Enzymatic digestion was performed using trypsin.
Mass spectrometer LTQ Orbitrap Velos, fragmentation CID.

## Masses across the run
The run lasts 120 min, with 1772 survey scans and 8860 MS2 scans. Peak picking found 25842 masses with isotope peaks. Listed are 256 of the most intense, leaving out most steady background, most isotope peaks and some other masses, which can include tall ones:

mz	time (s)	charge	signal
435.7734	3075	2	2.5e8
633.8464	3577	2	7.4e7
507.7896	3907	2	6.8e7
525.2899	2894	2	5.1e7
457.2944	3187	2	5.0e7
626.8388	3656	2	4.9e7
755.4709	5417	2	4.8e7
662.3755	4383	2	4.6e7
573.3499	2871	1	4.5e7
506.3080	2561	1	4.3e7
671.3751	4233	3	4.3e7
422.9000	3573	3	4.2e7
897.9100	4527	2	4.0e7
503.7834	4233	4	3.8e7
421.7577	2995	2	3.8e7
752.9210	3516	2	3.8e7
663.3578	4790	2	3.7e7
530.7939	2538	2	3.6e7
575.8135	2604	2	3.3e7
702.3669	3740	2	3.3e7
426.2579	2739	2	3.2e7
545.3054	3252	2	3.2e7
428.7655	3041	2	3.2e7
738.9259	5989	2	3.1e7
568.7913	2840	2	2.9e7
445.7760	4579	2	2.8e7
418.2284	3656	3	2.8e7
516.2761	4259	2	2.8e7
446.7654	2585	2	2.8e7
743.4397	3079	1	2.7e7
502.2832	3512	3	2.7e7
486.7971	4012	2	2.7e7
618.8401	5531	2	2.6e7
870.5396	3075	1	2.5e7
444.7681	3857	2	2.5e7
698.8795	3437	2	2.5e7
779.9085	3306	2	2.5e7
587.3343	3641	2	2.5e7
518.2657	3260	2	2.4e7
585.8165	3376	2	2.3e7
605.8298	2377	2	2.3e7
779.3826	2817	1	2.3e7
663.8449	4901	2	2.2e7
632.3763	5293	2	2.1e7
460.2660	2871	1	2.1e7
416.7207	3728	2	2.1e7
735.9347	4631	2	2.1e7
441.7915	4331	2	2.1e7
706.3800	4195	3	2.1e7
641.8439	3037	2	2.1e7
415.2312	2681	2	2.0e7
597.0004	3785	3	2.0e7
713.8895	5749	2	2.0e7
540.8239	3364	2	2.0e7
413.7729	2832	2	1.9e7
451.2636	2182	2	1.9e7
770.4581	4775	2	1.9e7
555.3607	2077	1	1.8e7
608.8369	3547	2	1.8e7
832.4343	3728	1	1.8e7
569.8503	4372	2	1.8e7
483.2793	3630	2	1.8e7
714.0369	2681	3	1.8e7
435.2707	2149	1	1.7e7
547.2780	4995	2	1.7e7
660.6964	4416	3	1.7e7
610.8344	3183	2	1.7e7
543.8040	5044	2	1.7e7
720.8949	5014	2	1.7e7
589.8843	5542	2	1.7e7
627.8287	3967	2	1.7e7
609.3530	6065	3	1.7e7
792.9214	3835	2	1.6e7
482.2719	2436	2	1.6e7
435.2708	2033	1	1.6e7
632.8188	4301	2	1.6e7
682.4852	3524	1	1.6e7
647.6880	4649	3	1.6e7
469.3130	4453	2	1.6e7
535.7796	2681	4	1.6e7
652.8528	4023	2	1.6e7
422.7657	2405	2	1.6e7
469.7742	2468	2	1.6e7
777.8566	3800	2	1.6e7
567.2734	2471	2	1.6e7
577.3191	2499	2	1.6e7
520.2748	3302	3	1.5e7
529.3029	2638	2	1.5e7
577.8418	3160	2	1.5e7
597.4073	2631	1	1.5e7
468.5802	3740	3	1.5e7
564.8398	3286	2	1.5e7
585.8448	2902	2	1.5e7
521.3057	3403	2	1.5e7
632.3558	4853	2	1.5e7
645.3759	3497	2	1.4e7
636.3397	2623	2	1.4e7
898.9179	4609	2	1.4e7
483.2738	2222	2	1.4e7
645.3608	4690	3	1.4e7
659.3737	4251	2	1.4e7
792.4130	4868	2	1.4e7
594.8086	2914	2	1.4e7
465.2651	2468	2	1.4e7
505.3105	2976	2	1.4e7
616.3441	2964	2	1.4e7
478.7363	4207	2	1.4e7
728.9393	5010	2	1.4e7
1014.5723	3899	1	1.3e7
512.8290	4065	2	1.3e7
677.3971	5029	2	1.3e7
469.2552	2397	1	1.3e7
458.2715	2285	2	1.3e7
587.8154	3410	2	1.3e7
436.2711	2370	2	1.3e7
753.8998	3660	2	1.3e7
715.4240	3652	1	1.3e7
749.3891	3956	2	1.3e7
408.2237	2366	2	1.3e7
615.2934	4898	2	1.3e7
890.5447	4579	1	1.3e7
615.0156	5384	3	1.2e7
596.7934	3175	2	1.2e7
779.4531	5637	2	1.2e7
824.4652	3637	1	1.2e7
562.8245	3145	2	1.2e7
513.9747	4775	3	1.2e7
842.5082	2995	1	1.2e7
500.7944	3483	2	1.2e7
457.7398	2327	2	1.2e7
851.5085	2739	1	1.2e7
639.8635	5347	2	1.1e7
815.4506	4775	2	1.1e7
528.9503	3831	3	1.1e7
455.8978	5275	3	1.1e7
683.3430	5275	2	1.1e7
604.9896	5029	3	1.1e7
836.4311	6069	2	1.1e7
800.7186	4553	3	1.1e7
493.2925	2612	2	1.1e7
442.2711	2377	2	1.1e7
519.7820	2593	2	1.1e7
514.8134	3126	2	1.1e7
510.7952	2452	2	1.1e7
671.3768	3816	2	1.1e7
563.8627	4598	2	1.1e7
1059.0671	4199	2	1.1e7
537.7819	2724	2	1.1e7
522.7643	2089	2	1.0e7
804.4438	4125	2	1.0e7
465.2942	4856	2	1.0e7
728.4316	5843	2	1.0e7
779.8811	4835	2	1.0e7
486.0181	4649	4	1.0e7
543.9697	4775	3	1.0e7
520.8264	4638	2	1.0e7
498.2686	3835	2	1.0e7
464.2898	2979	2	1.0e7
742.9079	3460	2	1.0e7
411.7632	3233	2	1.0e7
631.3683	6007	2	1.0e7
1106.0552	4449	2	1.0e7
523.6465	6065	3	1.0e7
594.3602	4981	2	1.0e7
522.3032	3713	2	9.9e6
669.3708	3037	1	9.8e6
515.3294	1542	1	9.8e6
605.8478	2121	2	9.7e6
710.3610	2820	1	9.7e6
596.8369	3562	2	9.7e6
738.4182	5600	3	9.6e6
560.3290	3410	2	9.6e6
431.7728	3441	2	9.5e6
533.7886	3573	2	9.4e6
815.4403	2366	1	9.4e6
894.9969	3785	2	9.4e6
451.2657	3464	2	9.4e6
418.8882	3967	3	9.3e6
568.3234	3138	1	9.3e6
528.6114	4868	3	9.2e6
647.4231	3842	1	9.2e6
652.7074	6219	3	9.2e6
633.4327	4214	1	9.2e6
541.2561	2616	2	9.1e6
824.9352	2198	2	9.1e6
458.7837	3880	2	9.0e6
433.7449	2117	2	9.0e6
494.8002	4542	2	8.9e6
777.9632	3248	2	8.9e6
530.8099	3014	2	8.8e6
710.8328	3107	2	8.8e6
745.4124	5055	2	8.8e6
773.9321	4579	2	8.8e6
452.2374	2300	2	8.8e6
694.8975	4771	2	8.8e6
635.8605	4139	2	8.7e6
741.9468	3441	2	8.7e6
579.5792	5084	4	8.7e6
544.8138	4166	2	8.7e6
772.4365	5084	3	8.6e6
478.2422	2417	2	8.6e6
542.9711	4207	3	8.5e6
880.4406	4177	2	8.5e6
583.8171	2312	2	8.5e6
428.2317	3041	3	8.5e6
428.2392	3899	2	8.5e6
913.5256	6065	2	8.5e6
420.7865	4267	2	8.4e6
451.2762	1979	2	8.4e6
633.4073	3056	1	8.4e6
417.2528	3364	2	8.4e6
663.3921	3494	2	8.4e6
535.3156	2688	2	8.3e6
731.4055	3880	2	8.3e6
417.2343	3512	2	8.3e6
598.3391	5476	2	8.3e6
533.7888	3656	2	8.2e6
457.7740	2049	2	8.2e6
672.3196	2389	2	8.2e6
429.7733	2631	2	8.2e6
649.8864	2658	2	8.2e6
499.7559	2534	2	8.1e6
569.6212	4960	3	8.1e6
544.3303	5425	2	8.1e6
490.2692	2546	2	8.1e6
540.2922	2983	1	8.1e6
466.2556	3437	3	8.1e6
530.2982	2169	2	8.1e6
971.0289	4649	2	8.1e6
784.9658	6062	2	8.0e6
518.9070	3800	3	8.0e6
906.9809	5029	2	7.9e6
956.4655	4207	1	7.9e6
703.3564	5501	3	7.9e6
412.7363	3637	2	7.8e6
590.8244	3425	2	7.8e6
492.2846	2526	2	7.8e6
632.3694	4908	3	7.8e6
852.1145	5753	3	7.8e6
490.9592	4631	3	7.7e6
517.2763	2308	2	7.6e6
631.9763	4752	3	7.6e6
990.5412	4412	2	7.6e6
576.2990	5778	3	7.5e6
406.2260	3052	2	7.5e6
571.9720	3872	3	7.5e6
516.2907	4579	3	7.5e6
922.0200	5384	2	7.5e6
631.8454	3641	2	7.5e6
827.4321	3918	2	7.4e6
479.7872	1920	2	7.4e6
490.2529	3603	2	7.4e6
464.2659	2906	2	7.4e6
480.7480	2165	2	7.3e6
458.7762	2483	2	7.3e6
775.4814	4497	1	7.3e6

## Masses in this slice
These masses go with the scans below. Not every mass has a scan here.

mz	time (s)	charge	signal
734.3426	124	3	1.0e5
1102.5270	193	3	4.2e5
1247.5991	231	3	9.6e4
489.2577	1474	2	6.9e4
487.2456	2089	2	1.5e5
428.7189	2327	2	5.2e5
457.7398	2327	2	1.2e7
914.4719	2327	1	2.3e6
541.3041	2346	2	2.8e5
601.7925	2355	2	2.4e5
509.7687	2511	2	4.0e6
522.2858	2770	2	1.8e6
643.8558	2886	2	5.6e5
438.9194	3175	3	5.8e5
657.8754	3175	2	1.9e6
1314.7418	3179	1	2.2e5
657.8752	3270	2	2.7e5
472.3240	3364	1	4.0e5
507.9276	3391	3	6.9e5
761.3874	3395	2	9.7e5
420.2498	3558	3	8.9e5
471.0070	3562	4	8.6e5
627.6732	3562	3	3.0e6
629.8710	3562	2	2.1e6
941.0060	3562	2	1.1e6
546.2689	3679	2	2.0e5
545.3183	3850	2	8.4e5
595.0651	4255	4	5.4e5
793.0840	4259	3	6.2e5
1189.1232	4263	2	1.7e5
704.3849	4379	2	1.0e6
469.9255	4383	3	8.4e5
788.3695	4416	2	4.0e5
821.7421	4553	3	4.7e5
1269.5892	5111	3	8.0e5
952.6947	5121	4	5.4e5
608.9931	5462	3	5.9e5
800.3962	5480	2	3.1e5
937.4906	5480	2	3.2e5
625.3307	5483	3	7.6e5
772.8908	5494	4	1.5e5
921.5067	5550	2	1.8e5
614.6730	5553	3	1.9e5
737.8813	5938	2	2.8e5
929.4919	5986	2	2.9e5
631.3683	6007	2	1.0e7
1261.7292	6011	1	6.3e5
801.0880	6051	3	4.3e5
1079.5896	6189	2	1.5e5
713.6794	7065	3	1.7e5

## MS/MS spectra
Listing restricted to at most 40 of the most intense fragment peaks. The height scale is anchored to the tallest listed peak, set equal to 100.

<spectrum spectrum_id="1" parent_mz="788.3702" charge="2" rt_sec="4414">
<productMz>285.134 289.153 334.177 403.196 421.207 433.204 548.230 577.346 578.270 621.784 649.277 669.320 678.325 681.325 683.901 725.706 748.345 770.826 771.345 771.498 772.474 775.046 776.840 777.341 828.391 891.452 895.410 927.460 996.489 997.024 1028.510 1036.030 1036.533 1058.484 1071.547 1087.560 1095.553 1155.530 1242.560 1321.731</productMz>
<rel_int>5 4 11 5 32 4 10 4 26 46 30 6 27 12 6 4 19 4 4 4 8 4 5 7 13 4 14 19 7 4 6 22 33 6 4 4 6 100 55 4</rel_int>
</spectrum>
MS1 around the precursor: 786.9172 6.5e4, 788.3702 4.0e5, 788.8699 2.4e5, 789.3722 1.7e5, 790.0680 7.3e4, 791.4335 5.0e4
Suggested sequence: none found

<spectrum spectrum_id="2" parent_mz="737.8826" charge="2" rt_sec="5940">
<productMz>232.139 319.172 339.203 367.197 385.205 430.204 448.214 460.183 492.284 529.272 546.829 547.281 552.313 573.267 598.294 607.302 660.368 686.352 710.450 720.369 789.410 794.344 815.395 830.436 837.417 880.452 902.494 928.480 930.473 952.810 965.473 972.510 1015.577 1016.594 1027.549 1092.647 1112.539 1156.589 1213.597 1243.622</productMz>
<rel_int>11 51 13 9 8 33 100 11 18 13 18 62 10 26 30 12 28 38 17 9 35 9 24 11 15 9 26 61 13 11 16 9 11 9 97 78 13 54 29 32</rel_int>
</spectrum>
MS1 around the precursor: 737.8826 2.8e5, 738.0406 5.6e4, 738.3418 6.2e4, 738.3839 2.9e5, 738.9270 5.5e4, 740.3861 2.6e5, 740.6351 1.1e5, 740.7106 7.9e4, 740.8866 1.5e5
Suggested sequence: GAEMAILELVESGR [99%]
Fragment assignments: y2 at 232.139, y3 at 319.172, y4 at 448.214, y5 at 547.281, y6 at 660.368, y7 at 789.410, y8 at 902.494, y9 at 1015.577, b5 at 460.183, b6 at 573.267, b7 at 686.352, b8 at 815.395, b9 at 928.480, b10 at 1027.549, b11 at 1156.589, b12 at 1243.622, y4-H2O at 430.204, y5-H2O at 529.272

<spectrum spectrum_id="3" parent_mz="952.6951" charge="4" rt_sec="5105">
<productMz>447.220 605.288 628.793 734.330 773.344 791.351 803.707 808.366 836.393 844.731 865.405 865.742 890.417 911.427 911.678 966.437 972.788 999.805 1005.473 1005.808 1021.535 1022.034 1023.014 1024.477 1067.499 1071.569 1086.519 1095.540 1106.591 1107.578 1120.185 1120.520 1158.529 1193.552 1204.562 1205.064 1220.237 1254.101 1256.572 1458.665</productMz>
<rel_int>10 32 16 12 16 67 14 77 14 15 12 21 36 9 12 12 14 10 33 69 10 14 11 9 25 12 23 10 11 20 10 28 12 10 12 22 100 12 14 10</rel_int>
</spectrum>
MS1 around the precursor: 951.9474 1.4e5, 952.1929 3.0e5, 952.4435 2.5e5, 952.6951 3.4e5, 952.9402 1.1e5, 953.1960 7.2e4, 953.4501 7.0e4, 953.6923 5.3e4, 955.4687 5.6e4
Suggested sequence: SLKEHMVNGMEPFDPESPPWVVSGTYVGEGTDGKQ as its M+3 isotope [90%]
Fragment assignments: y4 at 447.220, y6 at 605.288, y7 at 734.330, y8 at 791.351, y9 at 890.417, y21²⁺ at 1095.540, b11 at 1256.572, b11²⁺ at 628.793, b14²⁺ at 808.366, b21²⁺ at 1204.562, b22²⁺ at 1254.101, b22³⁺ at 836.393, b23³⁺ at 865.405, b27³⁺ at 1005.473, b28³⁺ at 1024.477, b29³⁺ at 1067.499, b30³⁺ at 1086.519, b31³⁺ at 1120.185, b32³⁺ at 1158.529, b34³⁺ at 1220.237, y8-H2O at 773.344, y12-H2O at 1193.552, b23³⁺+i at 865.742, b27³⁺+i at 1005.808, b31³⁺+i at 1120.520, b21²⁺+i at 1205.064

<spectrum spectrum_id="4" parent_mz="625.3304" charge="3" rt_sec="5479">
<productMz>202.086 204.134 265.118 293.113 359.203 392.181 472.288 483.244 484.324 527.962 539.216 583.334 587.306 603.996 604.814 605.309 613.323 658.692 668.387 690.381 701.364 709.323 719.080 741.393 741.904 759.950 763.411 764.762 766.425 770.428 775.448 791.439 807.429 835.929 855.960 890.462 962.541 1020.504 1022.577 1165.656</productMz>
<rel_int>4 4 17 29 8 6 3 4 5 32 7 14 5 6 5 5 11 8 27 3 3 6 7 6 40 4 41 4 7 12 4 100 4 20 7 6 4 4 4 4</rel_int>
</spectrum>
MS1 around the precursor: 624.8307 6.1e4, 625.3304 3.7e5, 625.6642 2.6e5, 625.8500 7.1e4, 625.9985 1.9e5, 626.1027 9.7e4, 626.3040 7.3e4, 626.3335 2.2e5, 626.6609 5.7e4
Suggested sequence: YQ[+0.9840]VM[+15.9949]GIPTLIFFKDGK [99%]
Fragment assignments: y2 at 204.134, y6 at 741.393, y10 at 1165.656, y10²⁺ at 583.334, y12²⁺ at 668.387, y13²⁺ at 741.904, y14²⁺ at 791.439, y14³⁺ at 527.962, y15²⁺ at 855.960, b2 at 293.113, b3 at 392.181, b4 at 539.216, b6 at 709.323, b9 at 1020.504, b14²⁺ at 835.929, a2 at 265.118, p-CH4SO³⁺ at 603.996

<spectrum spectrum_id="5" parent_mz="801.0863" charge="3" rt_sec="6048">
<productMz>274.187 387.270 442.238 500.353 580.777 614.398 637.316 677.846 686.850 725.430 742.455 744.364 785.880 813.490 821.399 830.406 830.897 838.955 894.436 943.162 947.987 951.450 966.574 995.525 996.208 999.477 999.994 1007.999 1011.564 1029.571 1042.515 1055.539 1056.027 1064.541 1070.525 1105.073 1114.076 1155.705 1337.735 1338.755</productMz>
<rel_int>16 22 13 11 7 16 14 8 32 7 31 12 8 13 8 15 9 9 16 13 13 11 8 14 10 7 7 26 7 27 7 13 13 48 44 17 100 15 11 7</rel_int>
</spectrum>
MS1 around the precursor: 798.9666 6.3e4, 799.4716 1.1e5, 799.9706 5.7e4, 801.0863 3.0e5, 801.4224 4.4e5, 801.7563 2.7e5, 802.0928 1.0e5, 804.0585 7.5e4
Suggested sequence: AVLHFGMTSTDLVDTAQNLLVR [99%]
Fragment assignments: y2 at 274.187, y3 at 387.270, y4 at 500.353, y5 at 614.398, y6 at 742.455, y7 at 813.490, y9 at 1029.571, b11²⁺ at 580.777, b12²⁺ at 637.316, b13²⁺ at 686.850, b14²⁺ at 744.364, b16²⁺ at 830.406, b17²⁺ at 894.436, b18²⁺ at 951.450, b19²⁺ at 1007.999, b20²⁺ at 1064.541, b21²⁺ at 1114.076, y6-NH3 at 725.430, y9-H2O at 1011.564, b13-H2O²⁺ at 677.846, b15-H2O²⁺ at 785.880, b16-H2O²⁺ at 821.399, b19-NH3²⁺ at 999.477, b20-H2O²⁺ at 1055.539, b20-NH3²⁺ at 1056.027, b21-H2O²⁺ at 1105.073

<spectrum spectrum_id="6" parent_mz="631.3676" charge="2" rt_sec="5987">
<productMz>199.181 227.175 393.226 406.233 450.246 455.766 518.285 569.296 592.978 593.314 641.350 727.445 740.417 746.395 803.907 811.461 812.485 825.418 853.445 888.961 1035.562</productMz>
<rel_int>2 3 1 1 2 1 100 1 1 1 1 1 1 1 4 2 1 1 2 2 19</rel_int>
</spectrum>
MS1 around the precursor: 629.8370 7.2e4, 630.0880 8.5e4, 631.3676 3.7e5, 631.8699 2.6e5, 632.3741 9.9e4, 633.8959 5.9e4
Suggested sequence: LIPIDFIGFAR [90%]
Fragment assignments: y3 at 393.226, y4 at 450.246, y7 at 825.418, y9 at 1035.562, y9²⁺ at 518.285, b2 at 227.175, b7 at 812.485, a2 at 199.181

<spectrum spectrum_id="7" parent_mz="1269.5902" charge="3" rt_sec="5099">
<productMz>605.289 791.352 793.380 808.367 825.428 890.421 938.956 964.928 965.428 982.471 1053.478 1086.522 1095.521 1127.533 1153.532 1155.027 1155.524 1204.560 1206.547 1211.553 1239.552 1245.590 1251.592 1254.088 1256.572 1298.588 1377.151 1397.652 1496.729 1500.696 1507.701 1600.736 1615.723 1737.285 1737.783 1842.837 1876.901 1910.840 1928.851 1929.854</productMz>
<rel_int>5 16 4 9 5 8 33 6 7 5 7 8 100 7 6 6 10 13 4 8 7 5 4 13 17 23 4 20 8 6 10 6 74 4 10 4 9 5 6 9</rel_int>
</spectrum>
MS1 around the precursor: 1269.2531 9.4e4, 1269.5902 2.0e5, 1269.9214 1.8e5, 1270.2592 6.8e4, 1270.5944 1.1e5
Suggested sequence: SLKEHMVNGMEPFDPESPPWVVSGTYVGEGTDGKQ as its M+2 isotope [90%]
Fragment assignments: y6 at 605.289, y8 at 791.352, y9 at 890.421, y10 at 1053.478, y12 at 1211.553, y13 at 1298.588, y14 at 1397.652, y15 at 1496.729, y18 at 1876.901, y18²⁺ at 938.956, y19²⁺ at 982.471, y21²⁺ at 1095.521, b7 at 825.428, b10 at 1127.533, b11 at 1256.572, b13 at 1500.696, b14 at 1615.723, b14²⁺ at 808.367, b17 at 1928.851, b17²⁺ at 964.928, b20²⁺ at 1155.027, b21²⁺ at 1204.560, b22²⁺ at 1254.088, b27²⁺ at 1507.701, b29²⁺ at 1600.736, b32²⁺ at 1737.285, y21-H2O²⁺ at 1086.522, b11-NH3 at 1239.552, b17-H2O at 1910.840, b17²⁺+i at 965.428, b20²⁺+i at 1155.524, b32²⁺+i at 1737.783, b17+i at 1929.854

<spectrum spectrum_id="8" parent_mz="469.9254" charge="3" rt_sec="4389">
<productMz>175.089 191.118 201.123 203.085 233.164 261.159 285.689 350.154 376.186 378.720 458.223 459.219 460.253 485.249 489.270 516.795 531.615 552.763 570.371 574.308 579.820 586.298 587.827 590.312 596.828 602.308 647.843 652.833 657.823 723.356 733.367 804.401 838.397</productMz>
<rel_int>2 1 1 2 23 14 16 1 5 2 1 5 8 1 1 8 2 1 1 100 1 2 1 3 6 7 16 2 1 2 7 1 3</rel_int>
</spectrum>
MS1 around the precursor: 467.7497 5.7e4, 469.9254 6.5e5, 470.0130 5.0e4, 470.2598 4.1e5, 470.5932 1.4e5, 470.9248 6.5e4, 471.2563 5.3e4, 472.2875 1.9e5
Suggested sequence: LFDLYAN[+0.9840]VRPAK [99%]
Fragment assignments: y5 at 570.371, y5²⁺ at 285.689, y7²⁺ at 378.720, y8²⁺ at 460.253, y9²⁺ at 516.795, y10²⁺ at 574.308, y11²⁺ at 647.843, b2 at 261.159, b3 at 376.186, b4 at 489.270, b7 at 838.397, y2-NH3 at 201.123, a2 at 233.164

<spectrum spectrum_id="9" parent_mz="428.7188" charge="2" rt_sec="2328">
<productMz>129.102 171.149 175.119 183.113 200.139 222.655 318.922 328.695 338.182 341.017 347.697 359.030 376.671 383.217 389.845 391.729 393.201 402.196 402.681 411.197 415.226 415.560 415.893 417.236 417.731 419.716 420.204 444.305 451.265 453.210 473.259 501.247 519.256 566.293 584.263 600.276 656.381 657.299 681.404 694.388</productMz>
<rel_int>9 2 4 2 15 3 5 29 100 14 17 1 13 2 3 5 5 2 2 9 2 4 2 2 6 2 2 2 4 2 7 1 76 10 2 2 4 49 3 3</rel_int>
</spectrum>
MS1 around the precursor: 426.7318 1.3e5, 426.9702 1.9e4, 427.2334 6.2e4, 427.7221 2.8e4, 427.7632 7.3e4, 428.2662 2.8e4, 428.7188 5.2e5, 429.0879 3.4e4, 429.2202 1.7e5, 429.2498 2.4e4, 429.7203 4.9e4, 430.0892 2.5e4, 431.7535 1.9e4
Suggested sequence: AKGFDYR [99%]
Fragment assignments: y1 at 175.119, y2 at 338.182, y3 at 453.210, y4 at 600.276, y5 at 657.299, y6²⁺ at 393.201, b2 at 200.139, b5 at 519.256, b2-NH3 at 183.113, b5-H2O at 501.247, p-H2O²⁺ at 419.716, p-NH3²⁺ at 420.204

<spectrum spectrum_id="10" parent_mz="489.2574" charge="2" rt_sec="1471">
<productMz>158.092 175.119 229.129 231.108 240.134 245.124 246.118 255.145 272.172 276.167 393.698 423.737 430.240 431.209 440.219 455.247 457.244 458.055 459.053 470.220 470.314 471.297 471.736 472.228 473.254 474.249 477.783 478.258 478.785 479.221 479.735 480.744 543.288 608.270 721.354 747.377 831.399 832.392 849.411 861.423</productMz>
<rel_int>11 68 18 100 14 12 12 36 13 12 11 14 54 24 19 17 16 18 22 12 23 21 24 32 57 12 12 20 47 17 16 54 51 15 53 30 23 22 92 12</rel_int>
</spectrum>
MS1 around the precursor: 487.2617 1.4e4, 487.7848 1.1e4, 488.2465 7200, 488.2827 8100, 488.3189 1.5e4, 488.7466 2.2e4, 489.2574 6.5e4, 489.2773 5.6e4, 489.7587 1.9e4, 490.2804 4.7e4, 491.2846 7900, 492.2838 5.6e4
Suggested sequence: KQIENSMK [95%]
Fragment assignments: y5 at 608.270, y6 at 721.354, y7 at 849.411, b7 at 831.399, y7-NH3 at 832.392, b2-NH3 at 240.134, p-NH3²⁺ at 480.744

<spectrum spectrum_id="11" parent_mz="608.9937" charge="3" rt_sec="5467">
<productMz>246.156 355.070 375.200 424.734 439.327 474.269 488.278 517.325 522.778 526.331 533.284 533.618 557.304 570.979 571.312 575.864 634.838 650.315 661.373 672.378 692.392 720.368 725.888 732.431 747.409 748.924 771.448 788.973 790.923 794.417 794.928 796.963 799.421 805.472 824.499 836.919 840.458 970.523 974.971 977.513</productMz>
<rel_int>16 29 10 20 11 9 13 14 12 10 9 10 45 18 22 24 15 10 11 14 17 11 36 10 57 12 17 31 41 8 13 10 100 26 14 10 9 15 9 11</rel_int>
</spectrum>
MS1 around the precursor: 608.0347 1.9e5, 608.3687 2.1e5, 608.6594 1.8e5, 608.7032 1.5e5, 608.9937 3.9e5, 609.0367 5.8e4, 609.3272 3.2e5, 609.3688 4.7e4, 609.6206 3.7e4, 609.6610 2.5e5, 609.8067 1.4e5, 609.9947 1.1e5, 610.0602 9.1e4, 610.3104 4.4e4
Suggested sequence: GGIFENFLVKYPDVAR [99%]
Fragment assignments: y2 at 246.156, y5 at 557.304, y6 at 720.368, y7²⁺ at 424.734, y8²⁺ at 474.269, y11²⁺ at 661.373, y12²⁺ at 725.888, y13²⁺ at 799.421, y13³⁺ at 533.284, y14³⁺ at 570.979, b4 at 375.200, b9 at 977.513, b11²⁺ at 634.838, y13³⁺+i at 533.618, y14³⁺+i at 571.312

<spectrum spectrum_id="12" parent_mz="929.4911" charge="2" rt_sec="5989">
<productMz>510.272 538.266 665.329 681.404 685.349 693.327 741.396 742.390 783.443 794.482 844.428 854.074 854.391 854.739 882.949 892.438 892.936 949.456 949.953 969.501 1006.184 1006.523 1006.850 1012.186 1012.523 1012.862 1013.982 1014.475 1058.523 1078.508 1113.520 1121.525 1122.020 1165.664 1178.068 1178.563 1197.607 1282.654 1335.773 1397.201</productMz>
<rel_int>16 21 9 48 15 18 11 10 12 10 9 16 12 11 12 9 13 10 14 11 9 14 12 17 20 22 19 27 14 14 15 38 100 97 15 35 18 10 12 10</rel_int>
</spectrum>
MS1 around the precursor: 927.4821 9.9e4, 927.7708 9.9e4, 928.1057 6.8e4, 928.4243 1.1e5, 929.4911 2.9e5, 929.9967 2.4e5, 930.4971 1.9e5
Relative to scan 4, the neutral mass is about 16.00 Da lighter. The peaks in common include scan 4's y6 and y10. Moved by the same mass, divided by the ion's charge: that scan's b6 to 693.327, y14²⁺ to 783.443.
Suggested sequence: YQ[+0.9840]VMGIPTLIFFKDGK [60%] / something unlisted [40%]
Fragment assignments: y6 at 741.396, y10 at 1165.664, y12 at 1335.773, y14²⁺ at 783.443, b6 at 693.327

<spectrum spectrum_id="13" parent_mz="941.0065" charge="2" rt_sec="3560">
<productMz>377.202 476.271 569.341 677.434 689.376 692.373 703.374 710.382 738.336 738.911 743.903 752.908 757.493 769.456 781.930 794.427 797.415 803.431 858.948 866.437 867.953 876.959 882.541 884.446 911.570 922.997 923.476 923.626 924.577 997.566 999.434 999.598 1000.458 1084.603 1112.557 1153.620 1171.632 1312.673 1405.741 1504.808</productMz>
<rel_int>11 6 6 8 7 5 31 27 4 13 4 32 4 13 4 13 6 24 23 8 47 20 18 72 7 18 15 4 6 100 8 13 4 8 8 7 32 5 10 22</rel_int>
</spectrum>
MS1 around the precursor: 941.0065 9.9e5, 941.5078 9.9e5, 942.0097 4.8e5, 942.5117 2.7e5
Suggested sequence: VREALSIIDSSPHVTEK [99%]
Fragment assignments: y3 at 377.202, y4 at 476.271, y6 at 710.382, y7 at 797.415, y8 at 884.446, y10 at 1112.557, y12 at 1312.673, b5 at 569.341, b7 at 769.456, b8 at 882.541, b9 at 997.566, b10 at 1084.603, b11 at 1171.632, b13 at 1405.741, b13²⁺ at 703.374, b14 at 1504.808, b14²⁺ at 752.908, b15²⁺ at 803.431, b16²⁺ at 867.953, y6-H2O at 692.373, y8-H2O at 866.437, b11-H2O at 1153.620, b14-H2O²⁺ at 743.903, b15-H2O²⁺ at 794.427, b16-H2O²⁺ at 858.948

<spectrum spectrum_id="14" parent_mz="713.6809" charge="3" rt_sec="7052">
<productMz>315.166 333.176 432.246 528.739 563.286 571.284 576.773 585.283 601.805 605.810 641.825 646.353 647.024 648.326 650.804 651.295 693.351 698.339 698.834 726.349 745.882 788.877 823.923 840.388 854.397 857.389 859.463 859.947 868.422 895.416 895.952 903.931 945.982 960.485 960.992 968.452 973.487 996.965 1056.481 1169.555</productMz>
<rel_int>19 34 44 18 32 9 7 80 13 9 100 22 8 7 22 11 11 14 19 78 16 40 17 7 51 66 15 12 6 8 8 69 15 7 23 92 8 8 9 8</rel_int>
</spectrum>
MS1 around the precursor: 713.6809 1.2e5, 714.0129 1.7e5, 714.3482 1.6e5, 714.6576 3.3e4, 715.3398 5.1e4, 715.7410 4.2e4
Suggested sequence: FADHATNVAEIIMYMVEGK [99%]
Fragment assignments: y3 at 333.176, y4 at 432.246, y5 at 563.286, y6 at 726.349, y7 at 857.389, b10 at 1056.481, b10²⁺ at 528.739, b11 at 1169.555, b11²⁺ at 585.283, b12²⁺ at 641.825, b14²⁺ at 788.877, b15²⁺ at 854.397, b16²⁺ at 903.931, b17²⁺ at 968.452, b18²⁺ at 996.965, y3-H2O at 315.166, b11-NH3²⁺ at 576.773, b13-H2O²⁺ at 698.339, b13-NH3²⁺ at 698.834, b16-NH3²⁺ at 895.416

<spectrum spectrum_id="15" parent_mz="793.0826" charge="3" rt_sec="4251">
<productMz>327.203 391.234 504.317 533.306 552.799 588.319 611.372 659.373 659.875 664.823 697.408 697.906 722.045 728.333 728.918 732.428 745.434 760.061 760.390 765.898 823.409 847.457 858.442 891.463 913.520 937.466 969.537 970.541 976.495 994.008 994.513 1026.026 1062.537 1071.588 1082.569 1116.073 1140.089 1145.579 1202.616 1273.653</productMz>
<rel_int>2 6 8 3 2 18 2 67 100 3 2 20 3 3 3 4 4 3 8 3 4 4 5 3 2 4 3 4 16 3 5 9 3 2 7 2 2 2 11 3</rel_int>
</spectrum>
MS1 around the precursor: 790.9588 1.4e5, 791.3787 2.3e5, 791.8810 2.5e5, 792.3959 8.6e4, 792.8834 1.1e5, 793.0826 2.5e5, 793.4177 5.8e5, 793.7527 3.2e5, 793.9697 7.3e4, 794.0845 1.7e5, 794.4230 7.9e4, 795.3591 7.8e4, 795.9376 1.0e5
Suggested sequence: VNIVYRPSTGDAKEDVELPFK [99%]
Fragment assignments: y3 at 391.234, y4 at 504.317, y6 at 732.428, y7 at 847.457, y8 at 976.495, y9²⁺ at 552.799, y10²⁺ at 588.319, y18²⁺ at 1026.026, y19²⁺ at 1082.569, y19³⁺ at 722.045, y20³⁺ at 760.061, b3 at 327.203, b6 at 745.434, b11 at 1202.616, b12 at 1273.653, b14²⁺ at 765.898, b15²⁺ at 823.409, b17²⁺ at 937.466, b18²⁺ at 994.008, b20²⁺ at 1116.073, y20³⁺+i at 760.390, b18²⁺+i at 994.513

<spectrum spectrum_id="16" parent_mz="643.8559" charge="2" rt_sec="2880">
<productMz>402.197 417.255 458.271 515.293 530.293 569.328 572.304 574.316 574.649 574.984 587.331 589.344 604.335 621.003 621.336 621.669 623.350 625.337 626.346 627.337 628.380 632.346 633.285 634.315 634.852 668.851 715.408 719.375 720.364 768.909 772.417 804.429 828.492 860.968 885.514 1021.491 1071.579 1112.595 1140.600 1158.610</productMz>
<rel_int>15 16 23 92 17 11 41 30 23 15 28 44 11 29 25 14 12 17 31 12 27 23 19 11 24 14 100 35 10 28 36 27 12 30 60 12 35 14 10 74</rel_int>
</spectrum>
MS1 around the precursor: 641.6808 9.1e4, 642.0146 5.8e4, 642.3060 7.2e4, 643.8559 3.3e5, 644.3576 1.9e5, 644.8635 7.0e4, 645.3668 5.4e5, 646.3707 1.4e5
Suggested sequence: no confident match

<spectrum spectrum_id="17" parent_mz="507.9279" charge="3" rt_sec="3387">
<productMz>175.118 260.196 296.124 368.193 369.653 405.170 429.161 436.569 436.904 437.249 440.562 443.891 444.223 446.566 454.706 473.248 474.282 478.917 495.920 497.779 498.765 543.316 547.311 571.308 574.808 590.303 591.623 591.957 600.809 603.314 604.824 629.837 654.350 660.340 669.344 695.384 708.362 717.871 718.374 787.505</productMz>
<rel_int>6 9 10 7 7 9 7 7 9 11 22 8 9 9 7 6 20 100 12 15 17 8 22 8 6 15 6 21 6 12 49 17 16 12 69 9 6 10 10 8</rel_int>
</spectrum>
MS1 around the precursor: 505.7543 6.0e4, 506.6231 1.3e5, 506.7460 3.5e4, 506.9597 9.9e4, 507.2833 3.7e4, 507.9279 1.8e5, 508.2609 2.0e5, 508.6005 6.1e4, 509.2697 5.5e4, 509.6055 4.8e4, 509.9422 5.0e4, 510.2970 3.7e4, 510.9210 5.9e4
Suggested sequence: SPEDVWKDKYVR [99%]
Fragment assignments: y1 at 175.118, y3 at 437.249, y7²⁺ at 497.779, y8²⁺ at 547.311, y9²⁺ at 604.824, y10²⁺ at 669.344, y10³⁺ at 446.566, y11²⁺ at 717.871, y11³⁺ at 478.917, b4 at 429.161, y10-H2O²⁺ at 660.340, b3-H2O at 296.124, y11²⁺+i at 718.374

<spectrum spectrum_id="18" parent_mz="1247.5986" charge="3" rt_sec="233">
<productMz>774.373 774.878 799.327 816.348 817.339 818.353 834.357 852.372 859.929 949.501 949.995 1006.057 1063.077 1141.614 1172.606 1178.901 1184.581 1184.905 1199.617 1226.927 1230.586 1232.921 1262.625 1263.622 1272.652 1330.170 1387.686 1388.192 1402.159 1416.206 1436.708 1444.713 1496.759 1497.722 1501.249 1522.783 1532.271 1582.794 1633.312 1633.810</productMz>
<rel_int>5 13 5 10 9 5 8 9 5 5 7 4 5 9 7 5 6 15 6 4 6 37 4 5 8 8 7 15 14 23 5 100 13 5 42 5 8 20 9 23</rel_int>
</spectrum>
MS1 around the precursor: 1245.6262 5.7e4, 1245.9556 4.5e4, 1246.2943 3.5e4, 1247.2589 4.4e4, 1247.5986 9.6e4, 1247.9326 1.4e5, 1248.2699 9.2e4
Suggested sequence: STNGDTYLGGDDFDSALIDFIASSYLQEAGIDLKK as its M+1 isotope [90%]
Fragment assignments: y14 at 1522.783, y17²⁺ at 949.501, y18²⁺ at 1006.057, y21²⁺ at 1141.614, y23²⁺ at 1272.652, y24²⁺ at 1330.170, y25²⁺ at 1387.686, y26²⁺ at 1416.206, y27²⁺ at 1444.713, y28²⁺ at 1501.249, y29²⁺ at 1582.794, y30²⁺ at 1633.312, b8 at 852.372, b8-H2O at 834.357, y17²⁺+i at 949.995, y25²⁺+i at 1388.192, y30²⁺+i at 1633.810

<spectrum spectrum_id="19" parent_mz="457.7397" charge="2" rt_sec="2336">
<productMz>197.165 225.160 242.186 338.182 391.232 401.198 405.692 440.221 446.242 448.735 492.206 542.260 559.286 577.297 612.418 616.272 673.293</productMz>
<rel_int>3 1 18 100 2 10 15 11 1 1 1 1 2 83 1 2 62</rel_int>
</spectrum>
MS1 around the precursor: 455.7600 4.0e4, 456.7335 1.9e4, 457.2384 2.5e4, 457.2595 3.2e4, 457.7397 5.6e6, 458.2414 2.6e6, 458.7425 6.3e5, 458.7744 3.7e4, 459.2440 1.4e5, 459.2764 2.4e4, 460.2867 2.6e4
Suggested sequence: LKGYDYR [98%]
Fragment assignments: y2 at 338.182, y4 at 616.272, y5 at 673.293, y6²⁺ at 401.198, b2 at 242.186, b5 at 577.297, b2-NH3 at 225.160, b5-H2O at 559.286, p-H2O²⁺ at 448.735

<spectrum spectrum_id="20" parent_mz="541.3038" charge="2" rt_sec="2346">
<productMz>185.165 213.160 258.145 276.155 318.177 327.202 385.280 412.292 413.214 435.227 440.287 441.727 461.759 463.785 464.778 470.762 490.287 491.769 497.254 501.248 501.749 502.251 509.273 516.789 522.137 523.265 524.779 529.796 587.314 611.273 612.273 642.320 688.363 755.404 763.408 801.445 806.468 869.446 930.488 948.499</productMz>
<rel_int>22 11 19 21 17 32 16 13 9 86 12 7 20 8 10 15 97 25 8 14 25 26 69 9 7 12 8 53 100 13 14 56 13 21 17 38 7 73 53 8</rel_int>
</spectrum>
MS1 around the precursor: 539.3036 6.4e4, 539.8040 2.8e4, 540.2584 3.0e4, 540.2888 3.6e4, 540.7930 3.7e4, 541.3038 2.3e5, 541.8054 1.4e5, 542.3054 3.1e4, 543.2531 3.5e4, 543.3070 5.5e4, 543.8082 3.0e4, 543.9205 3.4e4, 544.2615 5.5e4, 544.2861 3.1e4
Suggested sequence: VINITQHEK [99%]
Fragment assignments: y2 at 276.155, y3 at 413.214, y5 at 642.320, y6 at 755.404, y7 at 869.446, y7²⁺ at 435.227, y8²⁺ at 491.769, b2 at 213.160, b3 at 327.202, b4 at 440.287, y2-H2O at 258.145, y4-H2O at 523.265, a2 at 185.165, a4 at 412.292

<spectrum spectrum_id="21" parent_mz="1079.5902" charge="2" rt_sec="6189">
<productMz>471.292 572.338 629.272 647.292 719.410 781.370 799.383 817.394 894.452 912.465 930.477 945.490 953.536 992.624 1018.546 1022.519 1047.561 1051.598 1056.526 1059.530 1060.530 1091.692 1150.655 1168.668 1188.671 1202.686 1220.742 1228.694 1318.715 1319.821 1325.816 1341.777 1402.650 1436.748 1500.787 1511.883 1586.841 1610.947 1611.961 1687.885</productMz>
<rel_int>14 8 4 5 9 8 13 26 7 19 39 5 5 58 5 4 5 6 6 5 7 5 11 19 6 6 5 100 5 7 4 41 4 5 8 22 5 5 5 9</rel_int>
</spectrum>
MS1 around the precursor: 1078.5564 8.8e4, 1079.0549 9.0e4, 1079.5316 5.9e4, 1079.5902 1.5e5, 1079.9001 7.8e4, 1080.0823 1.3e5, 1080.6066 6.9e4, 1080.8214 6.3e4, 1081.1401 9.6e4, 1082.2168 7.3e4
Suggested sequence: STETEVGIIPIDAIFTPINK [90%]
Fragment assignments: y4 at 471.292, y5 at 572.338, y6 at 719.410, y9 at 1018.546, y11 at 1228.694, y12 at 1341.777, y14 at 1511.883, y15 at 1610.947, b6 at 647.292, b8 at 817.394, b9 at 930.477, b15 at 1586.841, b16 at 1687.885, b6-H2O at 629.272, b8-H2O at 799.383, b9-H2O at 912.465, y15+i at 1611.961

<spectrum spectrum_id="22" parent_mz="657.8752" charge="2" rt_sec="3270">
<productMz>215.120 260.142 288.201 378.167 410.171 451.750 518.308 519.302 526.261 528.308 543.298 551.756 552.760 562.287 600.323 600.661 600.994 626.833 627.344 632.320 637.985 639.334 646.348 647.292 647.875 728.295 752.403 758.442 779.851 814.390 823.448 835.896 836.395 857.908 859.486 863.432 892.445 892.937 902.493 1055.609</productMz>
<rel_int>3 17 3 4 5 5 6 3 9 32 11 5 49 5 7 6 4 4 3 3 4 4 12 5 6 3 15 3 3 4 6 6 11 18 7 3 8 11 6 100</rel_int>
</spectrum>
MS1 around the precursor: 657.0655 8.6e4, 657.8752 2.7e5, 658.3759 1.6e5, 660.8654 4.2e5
Suggested sequence: MKPVTVEVAVGGK [90%]
Fragment assignments: y8 at 758.442, y9 at 859.486, y11 at 1055.609, y11²⁺ at 528.308, b2 at 260.142, y11-H2O²⁺ at 519.302

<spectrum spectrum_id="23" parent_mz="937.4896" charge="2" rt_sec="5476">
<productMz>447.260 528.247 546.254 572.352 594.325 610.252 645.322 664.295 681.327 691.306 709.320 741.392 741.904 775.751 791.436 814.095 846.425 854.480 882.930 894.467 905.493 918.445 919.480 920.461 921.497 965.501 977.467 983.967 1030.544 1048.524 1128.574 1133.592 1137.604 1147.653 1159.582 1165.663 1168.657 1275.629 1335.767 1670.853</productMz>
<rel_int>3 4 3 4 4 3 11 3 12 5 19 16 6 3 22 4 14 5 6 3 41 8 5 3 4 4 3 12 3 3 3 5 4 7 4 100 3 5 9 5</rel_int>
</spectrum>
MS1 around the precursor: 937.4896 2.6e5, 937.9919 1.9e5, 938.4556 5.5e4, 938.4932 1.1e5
The same neutral mass as scan 4, at another charge and at about the same time. The peaks in common include that scan's b6, y6, y10, y13²⁺ and y14²⁺.
Suggested sequence: YQ[+0.9840]VM[+15.9949]GIPTLIFFKDGK [98%]
Fragment assignments: y4 at 447.260, y5 at 594.325, y6 at 741.392, y7 at 854.480, y10 at 1165.663, y12 at 1335.767, y13²⁺ at 741.904, y14²⁺ at 791.436, b6 at 709.320, b10 at 1133.592, b14 at 1670.853, y10-H2O at 1147.653, b6-CH4SO at 645.322, b6-H2O at 691.306, a6 at 681.327, p-CH4SO²⁺ at 905.493

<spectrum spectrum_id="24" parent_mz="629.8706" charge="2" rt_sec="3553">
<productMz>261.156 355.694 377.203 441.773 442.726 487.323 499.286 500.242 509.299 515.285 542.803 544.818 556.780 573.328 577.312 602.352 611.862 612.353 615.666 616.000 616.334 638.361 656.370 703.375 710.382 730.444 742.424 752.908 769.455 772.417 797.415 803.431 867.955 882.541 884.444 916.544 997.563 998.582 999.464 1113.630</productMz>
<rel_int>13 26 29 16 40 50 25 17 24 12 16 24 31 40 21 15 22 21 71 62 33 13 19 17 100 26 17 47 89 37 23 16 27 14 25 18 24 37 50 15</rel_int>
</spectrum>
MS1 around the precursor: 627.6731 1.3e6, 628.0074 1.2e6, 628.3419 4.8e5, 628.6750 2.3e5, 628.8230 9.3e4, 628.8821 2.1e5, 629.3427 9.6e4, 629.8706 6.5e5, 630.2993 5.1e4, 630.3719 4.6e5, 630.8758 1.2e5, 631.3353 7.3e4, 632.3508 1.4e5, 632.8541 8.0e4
Suggested sequence: IGATSVKDILNK [99%]
Fragment assignments: y2 at 261.156, y4 at 487.323, y5 at 602.352, y6 at 730.444, y8 at 916.544, y9²⁺ at 509.299, y10²⁺ at 544.818, y11²⁺ at 573.328, b8 at 772.417, b10 at 998.582

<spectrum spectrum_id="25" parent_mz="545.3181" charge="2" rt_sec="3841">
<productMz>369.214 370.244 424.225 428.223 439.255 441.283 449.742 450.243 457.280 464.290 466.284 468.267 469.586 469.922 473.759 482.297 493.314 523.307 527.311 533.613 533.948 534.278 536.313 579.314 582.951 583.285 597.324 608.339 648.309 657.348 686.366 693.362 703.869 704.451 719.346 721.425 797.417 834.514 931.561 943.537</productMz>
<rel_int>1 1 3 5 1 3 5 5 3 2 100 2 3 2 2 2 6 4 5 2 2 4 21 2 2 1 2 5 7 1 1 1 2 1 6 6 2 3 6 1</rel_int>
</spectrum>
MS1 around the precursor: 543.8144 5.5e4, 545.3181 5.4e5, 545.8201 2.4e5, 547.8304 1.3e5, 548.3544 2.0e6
Suggested sequence: GTPLIDAFKK [99%]
Fragment assignments: y4 at 493.314, y5 at 608.339, y6 at 721.425, y7 at 834.514, y8 at 931.561, y8²⁺ at 466.284, b4 at 369.214, b5 at 482.297, b6 at 597.324, y8-H2O²⁺ at 457.280, b5-H2O at 464.290, b6-H2O at 579.314, b8-H2O at 797.417, p-H2O²⁺ at 536.313, internal PLID at 439.255

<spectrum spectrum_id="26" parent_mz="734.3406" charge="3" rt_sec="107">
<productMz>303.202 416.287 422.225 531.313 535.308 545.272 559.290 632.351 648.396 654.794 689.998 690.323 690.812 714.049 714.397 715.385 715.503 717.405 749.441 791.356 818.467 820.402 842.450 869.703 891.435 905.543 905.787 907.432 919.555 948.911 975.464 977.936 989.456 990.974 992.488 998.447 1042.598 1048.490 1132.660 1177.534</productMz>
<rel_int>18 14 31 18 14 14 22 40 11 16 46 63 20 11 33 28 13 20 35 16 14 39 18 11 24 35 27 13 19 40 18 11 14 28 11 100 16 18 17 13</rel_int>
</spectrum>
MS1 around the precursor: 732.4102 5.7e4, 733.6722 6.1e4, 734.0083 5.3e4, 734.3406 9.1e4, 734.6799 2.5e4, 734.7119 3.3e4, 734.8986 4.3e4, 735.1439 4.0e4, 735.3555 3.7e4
Suggested sequence: SMEATSALSAVEMACWDIVGK as its M+2 isotope [99%]
Fragment assignments: y3 at 303.202, y4 at 416.287, y5 at 531.313, y6 at 717.405, y7 at 820.402, y8 at 891.435, y19²⁺ at 990.974, b8 at 791.356, b11 at 1048.490, b12 at 1177.534

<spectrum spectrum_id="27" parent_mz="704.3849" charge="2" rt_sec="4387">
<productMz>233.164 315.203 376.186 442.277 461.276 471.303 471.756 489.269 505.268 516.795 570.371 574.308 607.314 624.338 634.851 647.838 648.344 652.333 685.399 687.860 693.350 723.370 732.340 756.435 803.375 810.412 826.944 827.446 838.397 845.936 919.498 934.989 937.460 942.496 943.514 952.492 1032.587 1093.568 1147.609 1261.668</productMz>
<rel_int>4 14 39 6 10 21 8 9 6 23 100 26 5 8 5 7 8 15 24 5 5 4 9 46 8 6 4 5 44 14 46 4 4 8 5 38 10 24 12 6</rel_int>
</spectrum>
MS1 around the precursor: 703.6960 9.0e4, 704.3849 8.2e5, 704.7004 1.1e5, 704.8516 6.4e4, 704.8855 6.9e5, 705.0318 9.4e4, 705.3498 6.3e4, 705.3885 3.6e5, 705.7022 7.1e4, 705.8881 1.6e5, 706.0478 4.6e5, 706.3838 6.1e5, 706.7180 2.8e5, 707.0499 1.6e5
The same neutral mass as scan 8, at another charge and at about the same time. Recurring here: scan 8's b3, b4, b7, y5, y9²⁺, y10²⁺ and y11²⁺.
Suggested sequence: LFDLYAN[+0.9840]VRPAK [99%]
Fragment assignments: y3 at 315.203, y4 at 471.303, y5 at 570.371, y6 at 685.399, y7 at 756.435, y8 at 919.498, y9 at 1032.587, y9²⁺ at 516.795, y10 at 1147.609, y10²⁺ at 574.308, y11²⁺ at 647.838, b3 at 376.186, b4 at 489.269, b5 at 652.333, b6 at 723.370, b7 at 838.397, b8 at 937.460, b9 at 1093.568, a2 at 233.164, a4 at 461.276, a5 at 624.338, y11²⁺+i at 648.344

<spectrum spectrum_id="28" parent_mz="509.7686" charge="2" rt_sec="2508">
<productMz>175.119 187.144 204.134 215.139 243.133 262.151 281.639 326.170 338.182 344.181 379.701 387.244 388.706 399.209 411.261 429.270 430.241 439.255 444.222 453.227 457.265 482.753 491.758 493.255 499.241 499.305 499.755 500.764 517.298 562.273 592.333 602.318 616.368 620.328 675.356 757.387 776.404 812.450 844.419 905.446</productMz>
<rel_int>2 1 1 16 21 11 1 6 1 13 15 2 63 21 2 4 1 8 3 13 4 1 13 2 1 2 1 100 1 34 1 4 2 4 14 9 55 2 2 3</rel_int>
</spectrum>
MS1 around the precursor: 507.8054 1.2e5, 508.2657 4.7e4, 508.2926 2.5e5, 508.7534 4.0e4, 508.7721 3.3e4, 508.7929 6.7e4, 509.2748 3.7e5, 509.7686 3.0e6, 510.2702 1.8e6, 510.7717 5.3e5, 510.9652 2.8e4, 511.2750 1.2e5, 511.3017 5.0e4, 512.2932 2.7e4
Suggested sequence: IETLYHSR [50%] / LETLYHSR [50%]
Fragment assignments, taking the likeliest candidate: y1 at 175.119, y2 at 262.151, y3 at 399.209, y4 at 562.273, y4²⁺ at 281.639, y5 at 675.356, y5²⁺ at 338.182, y6 at 776.404, y6²⁺ at 388.706, y7 at 905.446, y7²⁺ at 453.227, b2 at 243.133, b3 at 344.181, b4 at 457.265, b5 at 620.328, b6 at 757.387, b7 at 844.419, y6-H2O²⁺ at 379.701, y7-H2O²⁺ at 444.222, b3-H2O at 326.170, b4-H2O at 439.255, b5-H2O at 602.318, a2 at 215.139, a4 at 429.270, a5 at 592.333, p-H2O²⁺ at 500.764

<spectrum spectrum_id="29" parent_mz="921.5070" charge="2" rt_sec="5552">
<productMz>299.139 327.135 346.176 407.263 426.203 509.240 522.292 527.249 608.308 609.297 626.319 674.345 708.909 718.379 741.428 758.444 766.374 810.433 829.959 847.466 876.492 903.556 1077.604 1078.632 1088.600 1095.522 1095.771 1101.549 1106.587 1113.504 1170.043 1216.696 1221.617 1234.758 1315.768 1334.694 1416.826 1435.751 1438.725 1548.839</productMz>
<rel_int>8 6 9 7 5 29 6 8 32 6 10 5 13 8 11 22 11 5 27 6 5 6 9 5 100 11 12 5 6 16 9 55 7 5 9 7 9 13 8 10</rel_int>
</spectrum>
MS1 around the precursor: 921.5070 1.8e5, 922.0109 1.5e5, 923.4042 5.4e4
Suggested sequence: YYVTVKPEQVLDIFK [99%]
Fragment assignments: y3 at 407.263, y4 at 522.292, y9 at 1088.600, y10 at 1216.696, y11 at 1315.768, y12 at 1416.826, y12²⁺ at 708.909, y13²⁺ at 758.444, b2 at 327.135, b3 at 426.203, b4 at 527.249, b5 at 626.319, b12 at 1435.751, b12²⁺ at 718.379, b13 at 1548.839, b4-H2O at 509.240, b5-H2O at 608.308, a2 at 299.139

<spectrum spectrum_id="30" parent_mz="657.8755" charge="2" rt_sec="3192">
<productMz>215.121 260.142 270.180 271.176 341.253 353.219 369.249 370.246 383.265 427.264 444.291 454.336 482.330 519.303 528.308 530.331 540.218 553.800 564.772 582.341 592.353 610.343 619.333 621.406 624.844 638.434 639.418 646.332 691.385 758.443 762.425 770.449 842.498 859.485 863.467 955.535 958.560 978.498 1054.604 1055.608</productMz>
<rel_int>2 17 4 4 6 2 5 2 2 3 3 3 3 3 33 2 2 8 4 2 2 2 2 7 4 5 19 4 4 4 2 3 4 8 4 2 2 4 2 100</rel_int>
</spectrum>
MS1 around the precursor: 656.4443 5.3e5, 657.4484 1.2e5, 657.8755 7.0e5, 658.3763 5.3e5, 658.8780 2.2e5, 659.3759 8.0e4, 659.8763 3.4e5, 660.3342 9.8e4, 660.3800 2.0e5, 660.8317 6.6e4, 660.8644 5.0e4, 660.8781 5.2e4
Same precursor as scan 22. Shared peaks include that scan's b2, y8, y9, y11 and y11²⁺.
Suggested sequence: MKPVTVEVAVGGK [99%]
Fragment assignments: y6 at 530.331, y8 at 758.443, y9 at 859.485, y10 at 958.560, y11 at 1055.608, y11²⁺ at 528.308, y12²⁺ at 592.353, b2 at 260.142, b9 at 955.535, b10 at 1054.604, y11-H2O²⁺ at 519.303, internal VAV at 270.180

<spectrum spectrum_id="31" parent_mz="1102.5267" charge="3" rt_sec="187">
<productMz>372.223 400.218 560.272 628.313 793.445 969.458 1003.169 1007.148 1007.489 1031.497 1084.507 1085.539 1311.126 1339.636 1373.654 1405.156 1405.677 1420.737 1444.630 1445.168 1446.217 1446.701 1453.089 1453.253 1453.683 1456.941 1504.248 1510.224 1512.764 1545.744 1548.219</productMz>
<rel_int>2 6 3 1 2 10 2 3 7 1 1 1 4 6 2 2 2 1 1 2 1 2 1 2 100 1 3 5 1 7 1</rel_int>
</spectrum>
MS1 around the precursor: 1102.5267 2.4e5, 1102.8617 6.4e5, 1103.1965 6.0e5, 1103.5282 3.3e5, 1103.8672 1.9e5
Suggested sequence: SQALPMGPYELMDYVGIDTVLHSLDYYSK [90%]
Fragment assignments: y4 at 560.272, y22²⁺ at 1311.126, y23²⁺ at 1339.636, y24²⁺ at 1405.156, y25²⁺ at 1453.683, y26²⁺ at 1510.224, y26³⁺ at 1007.148, y27²⁺ at 1545.744, b4 at 400.218, b6 at 628.313, b25²⁺ at 1373.654, y25-NH3²⁺ at 1445.168, a4 at 372.223, y26³⁺+i at 1007.489

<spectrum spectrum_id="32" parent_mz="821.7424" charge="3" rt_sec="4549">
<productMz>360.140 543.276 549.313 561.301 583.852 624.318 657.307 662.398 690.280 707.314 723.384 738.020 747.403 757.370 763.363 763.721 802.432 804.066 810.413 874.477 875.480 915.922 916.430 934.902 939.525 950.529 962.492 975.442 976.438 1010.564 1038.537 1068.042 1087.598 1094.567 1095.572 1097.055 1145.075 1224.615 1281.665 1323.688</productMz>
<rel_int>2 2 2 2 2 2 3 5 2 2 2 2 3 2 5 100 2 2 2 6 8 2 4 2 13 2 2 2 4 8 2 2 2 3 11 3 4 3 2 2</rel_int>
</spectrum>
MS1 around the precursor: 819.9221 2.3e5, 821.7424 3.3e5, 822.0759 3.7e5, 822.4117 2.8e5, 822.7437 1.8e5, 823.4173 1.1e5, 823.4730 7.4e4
Suggested sequence: SSPGPNPLTVSLPDQ[+0.9840]PASYELHR [45%] / something unlisted [55%]
Fragment assignments: y11²⁺ at 657.307, y13²⁺ at 757.370, y17²⁺ at 962.492, y19²⁺ at 1068.042, y21³⁺ at 763.721, b22²⁺ at 1145.075

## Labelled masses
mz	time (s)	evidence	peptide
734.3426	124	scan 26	SMEATSALSAVEMACWDIVGK as its M+2 isotope
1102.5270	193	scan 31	SQALPMGPYELMDYVGIDTVLHSLDYYSK
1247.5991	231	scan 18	STNGDTYLGGDDFDSALIDFIASSYLQEAGIDLKK as its M+1 isotope
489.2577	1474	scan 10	KQIENSMK
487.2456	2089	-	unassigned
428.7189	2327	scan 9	AKGFDYR
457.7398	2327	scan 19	LKGYDYR
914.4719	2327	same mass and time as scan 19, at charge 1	LKGYDYR
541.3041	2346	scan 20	VINITQHEK
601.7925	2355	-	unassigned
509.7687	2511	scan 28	IETLYHSR (I or L uncertain)
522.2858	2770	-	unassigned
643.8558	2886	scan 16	unassigned
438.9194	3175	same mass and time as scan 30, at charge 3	MKPVTVEVAVGGK
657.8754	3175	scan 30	MKPVTVEVAVGGK
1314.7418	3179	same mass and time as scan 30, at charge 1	MKPVTVEVAVGGK
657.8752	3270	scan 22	MKPVTVEVAVGGK
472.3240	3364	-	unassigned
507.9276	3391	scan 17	SPEDVWKDKYVR
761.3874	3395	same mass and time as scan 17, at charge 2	SPEDVWKDKYVR
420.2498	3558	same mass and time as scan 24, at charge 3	IGATSVKDILNK
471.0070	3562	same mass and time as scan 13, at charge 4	VREALSIIDSSPHVTEK
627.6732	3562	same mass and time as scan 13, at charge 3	VREALSIIDSSPHVTEK
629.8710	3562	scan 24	IGATSVKDILNK
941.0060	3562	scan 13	VREALSIIDSSPHVTEK
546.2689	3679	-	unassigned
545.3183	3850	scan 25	GTPLIDAFKK
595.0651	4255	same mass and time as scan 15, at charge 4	VNIVYRPSTGDAKEDVELPFK
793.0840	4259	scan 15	VNIVYRPSTGDAKEDVELPFK
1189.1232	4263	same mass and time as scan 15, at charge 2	VNIVYRPSTGDAKEDVELPFK
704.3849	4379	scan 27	LFDLYAN[+0.9840]VRPAK
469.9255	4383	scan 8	LFDLYAN[+0.9840]VRPAK
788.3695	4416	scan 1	unassigned
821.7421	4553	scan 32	SSPGPNPLTVSLPDQ[+0.9840]PASYELHR (only a guess)
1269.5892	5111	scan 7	SLKEHMVNGMEPFDPESPPWVVSGTYVGEGTDGKQ as its M+2 isotope
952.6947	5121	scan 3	SLKEHMVNGMEPFDPESPPWVVSGTYVGEGTDGKQ as its M+3 isotope
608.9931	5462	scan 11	GGIFENFLVKYPDVAR
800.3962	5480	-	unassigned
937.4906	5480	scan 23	YQ[+0.9840]VM[+15.9949]GIPTLIFFKDGK
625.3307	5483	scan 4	YQ[+0.9840]VM[+15.9949]GIPTLIFFKDGK
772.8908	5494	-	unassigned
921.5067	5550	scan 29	YYVTVKPEQVLDIFK
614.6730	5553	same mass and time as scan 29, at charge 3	YYVTVKPEQVLDIFK
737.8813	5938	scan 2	GAEMAILELVESGR
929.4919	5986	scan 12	YQ[+0.9840]VMGIPTLIFFKDGK (uncertain)
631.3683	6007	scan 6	LIPIDFIGFAR
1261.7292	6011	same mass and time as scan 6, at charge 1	LIPIDFIGFAR
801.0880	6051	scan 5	AVLHFGMTSTDLVDTAQNLLVR
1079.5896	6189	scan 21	STETEVGIIPIDAIFTPINK
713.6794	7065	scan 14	FADHATNVAEIIMYMVEGK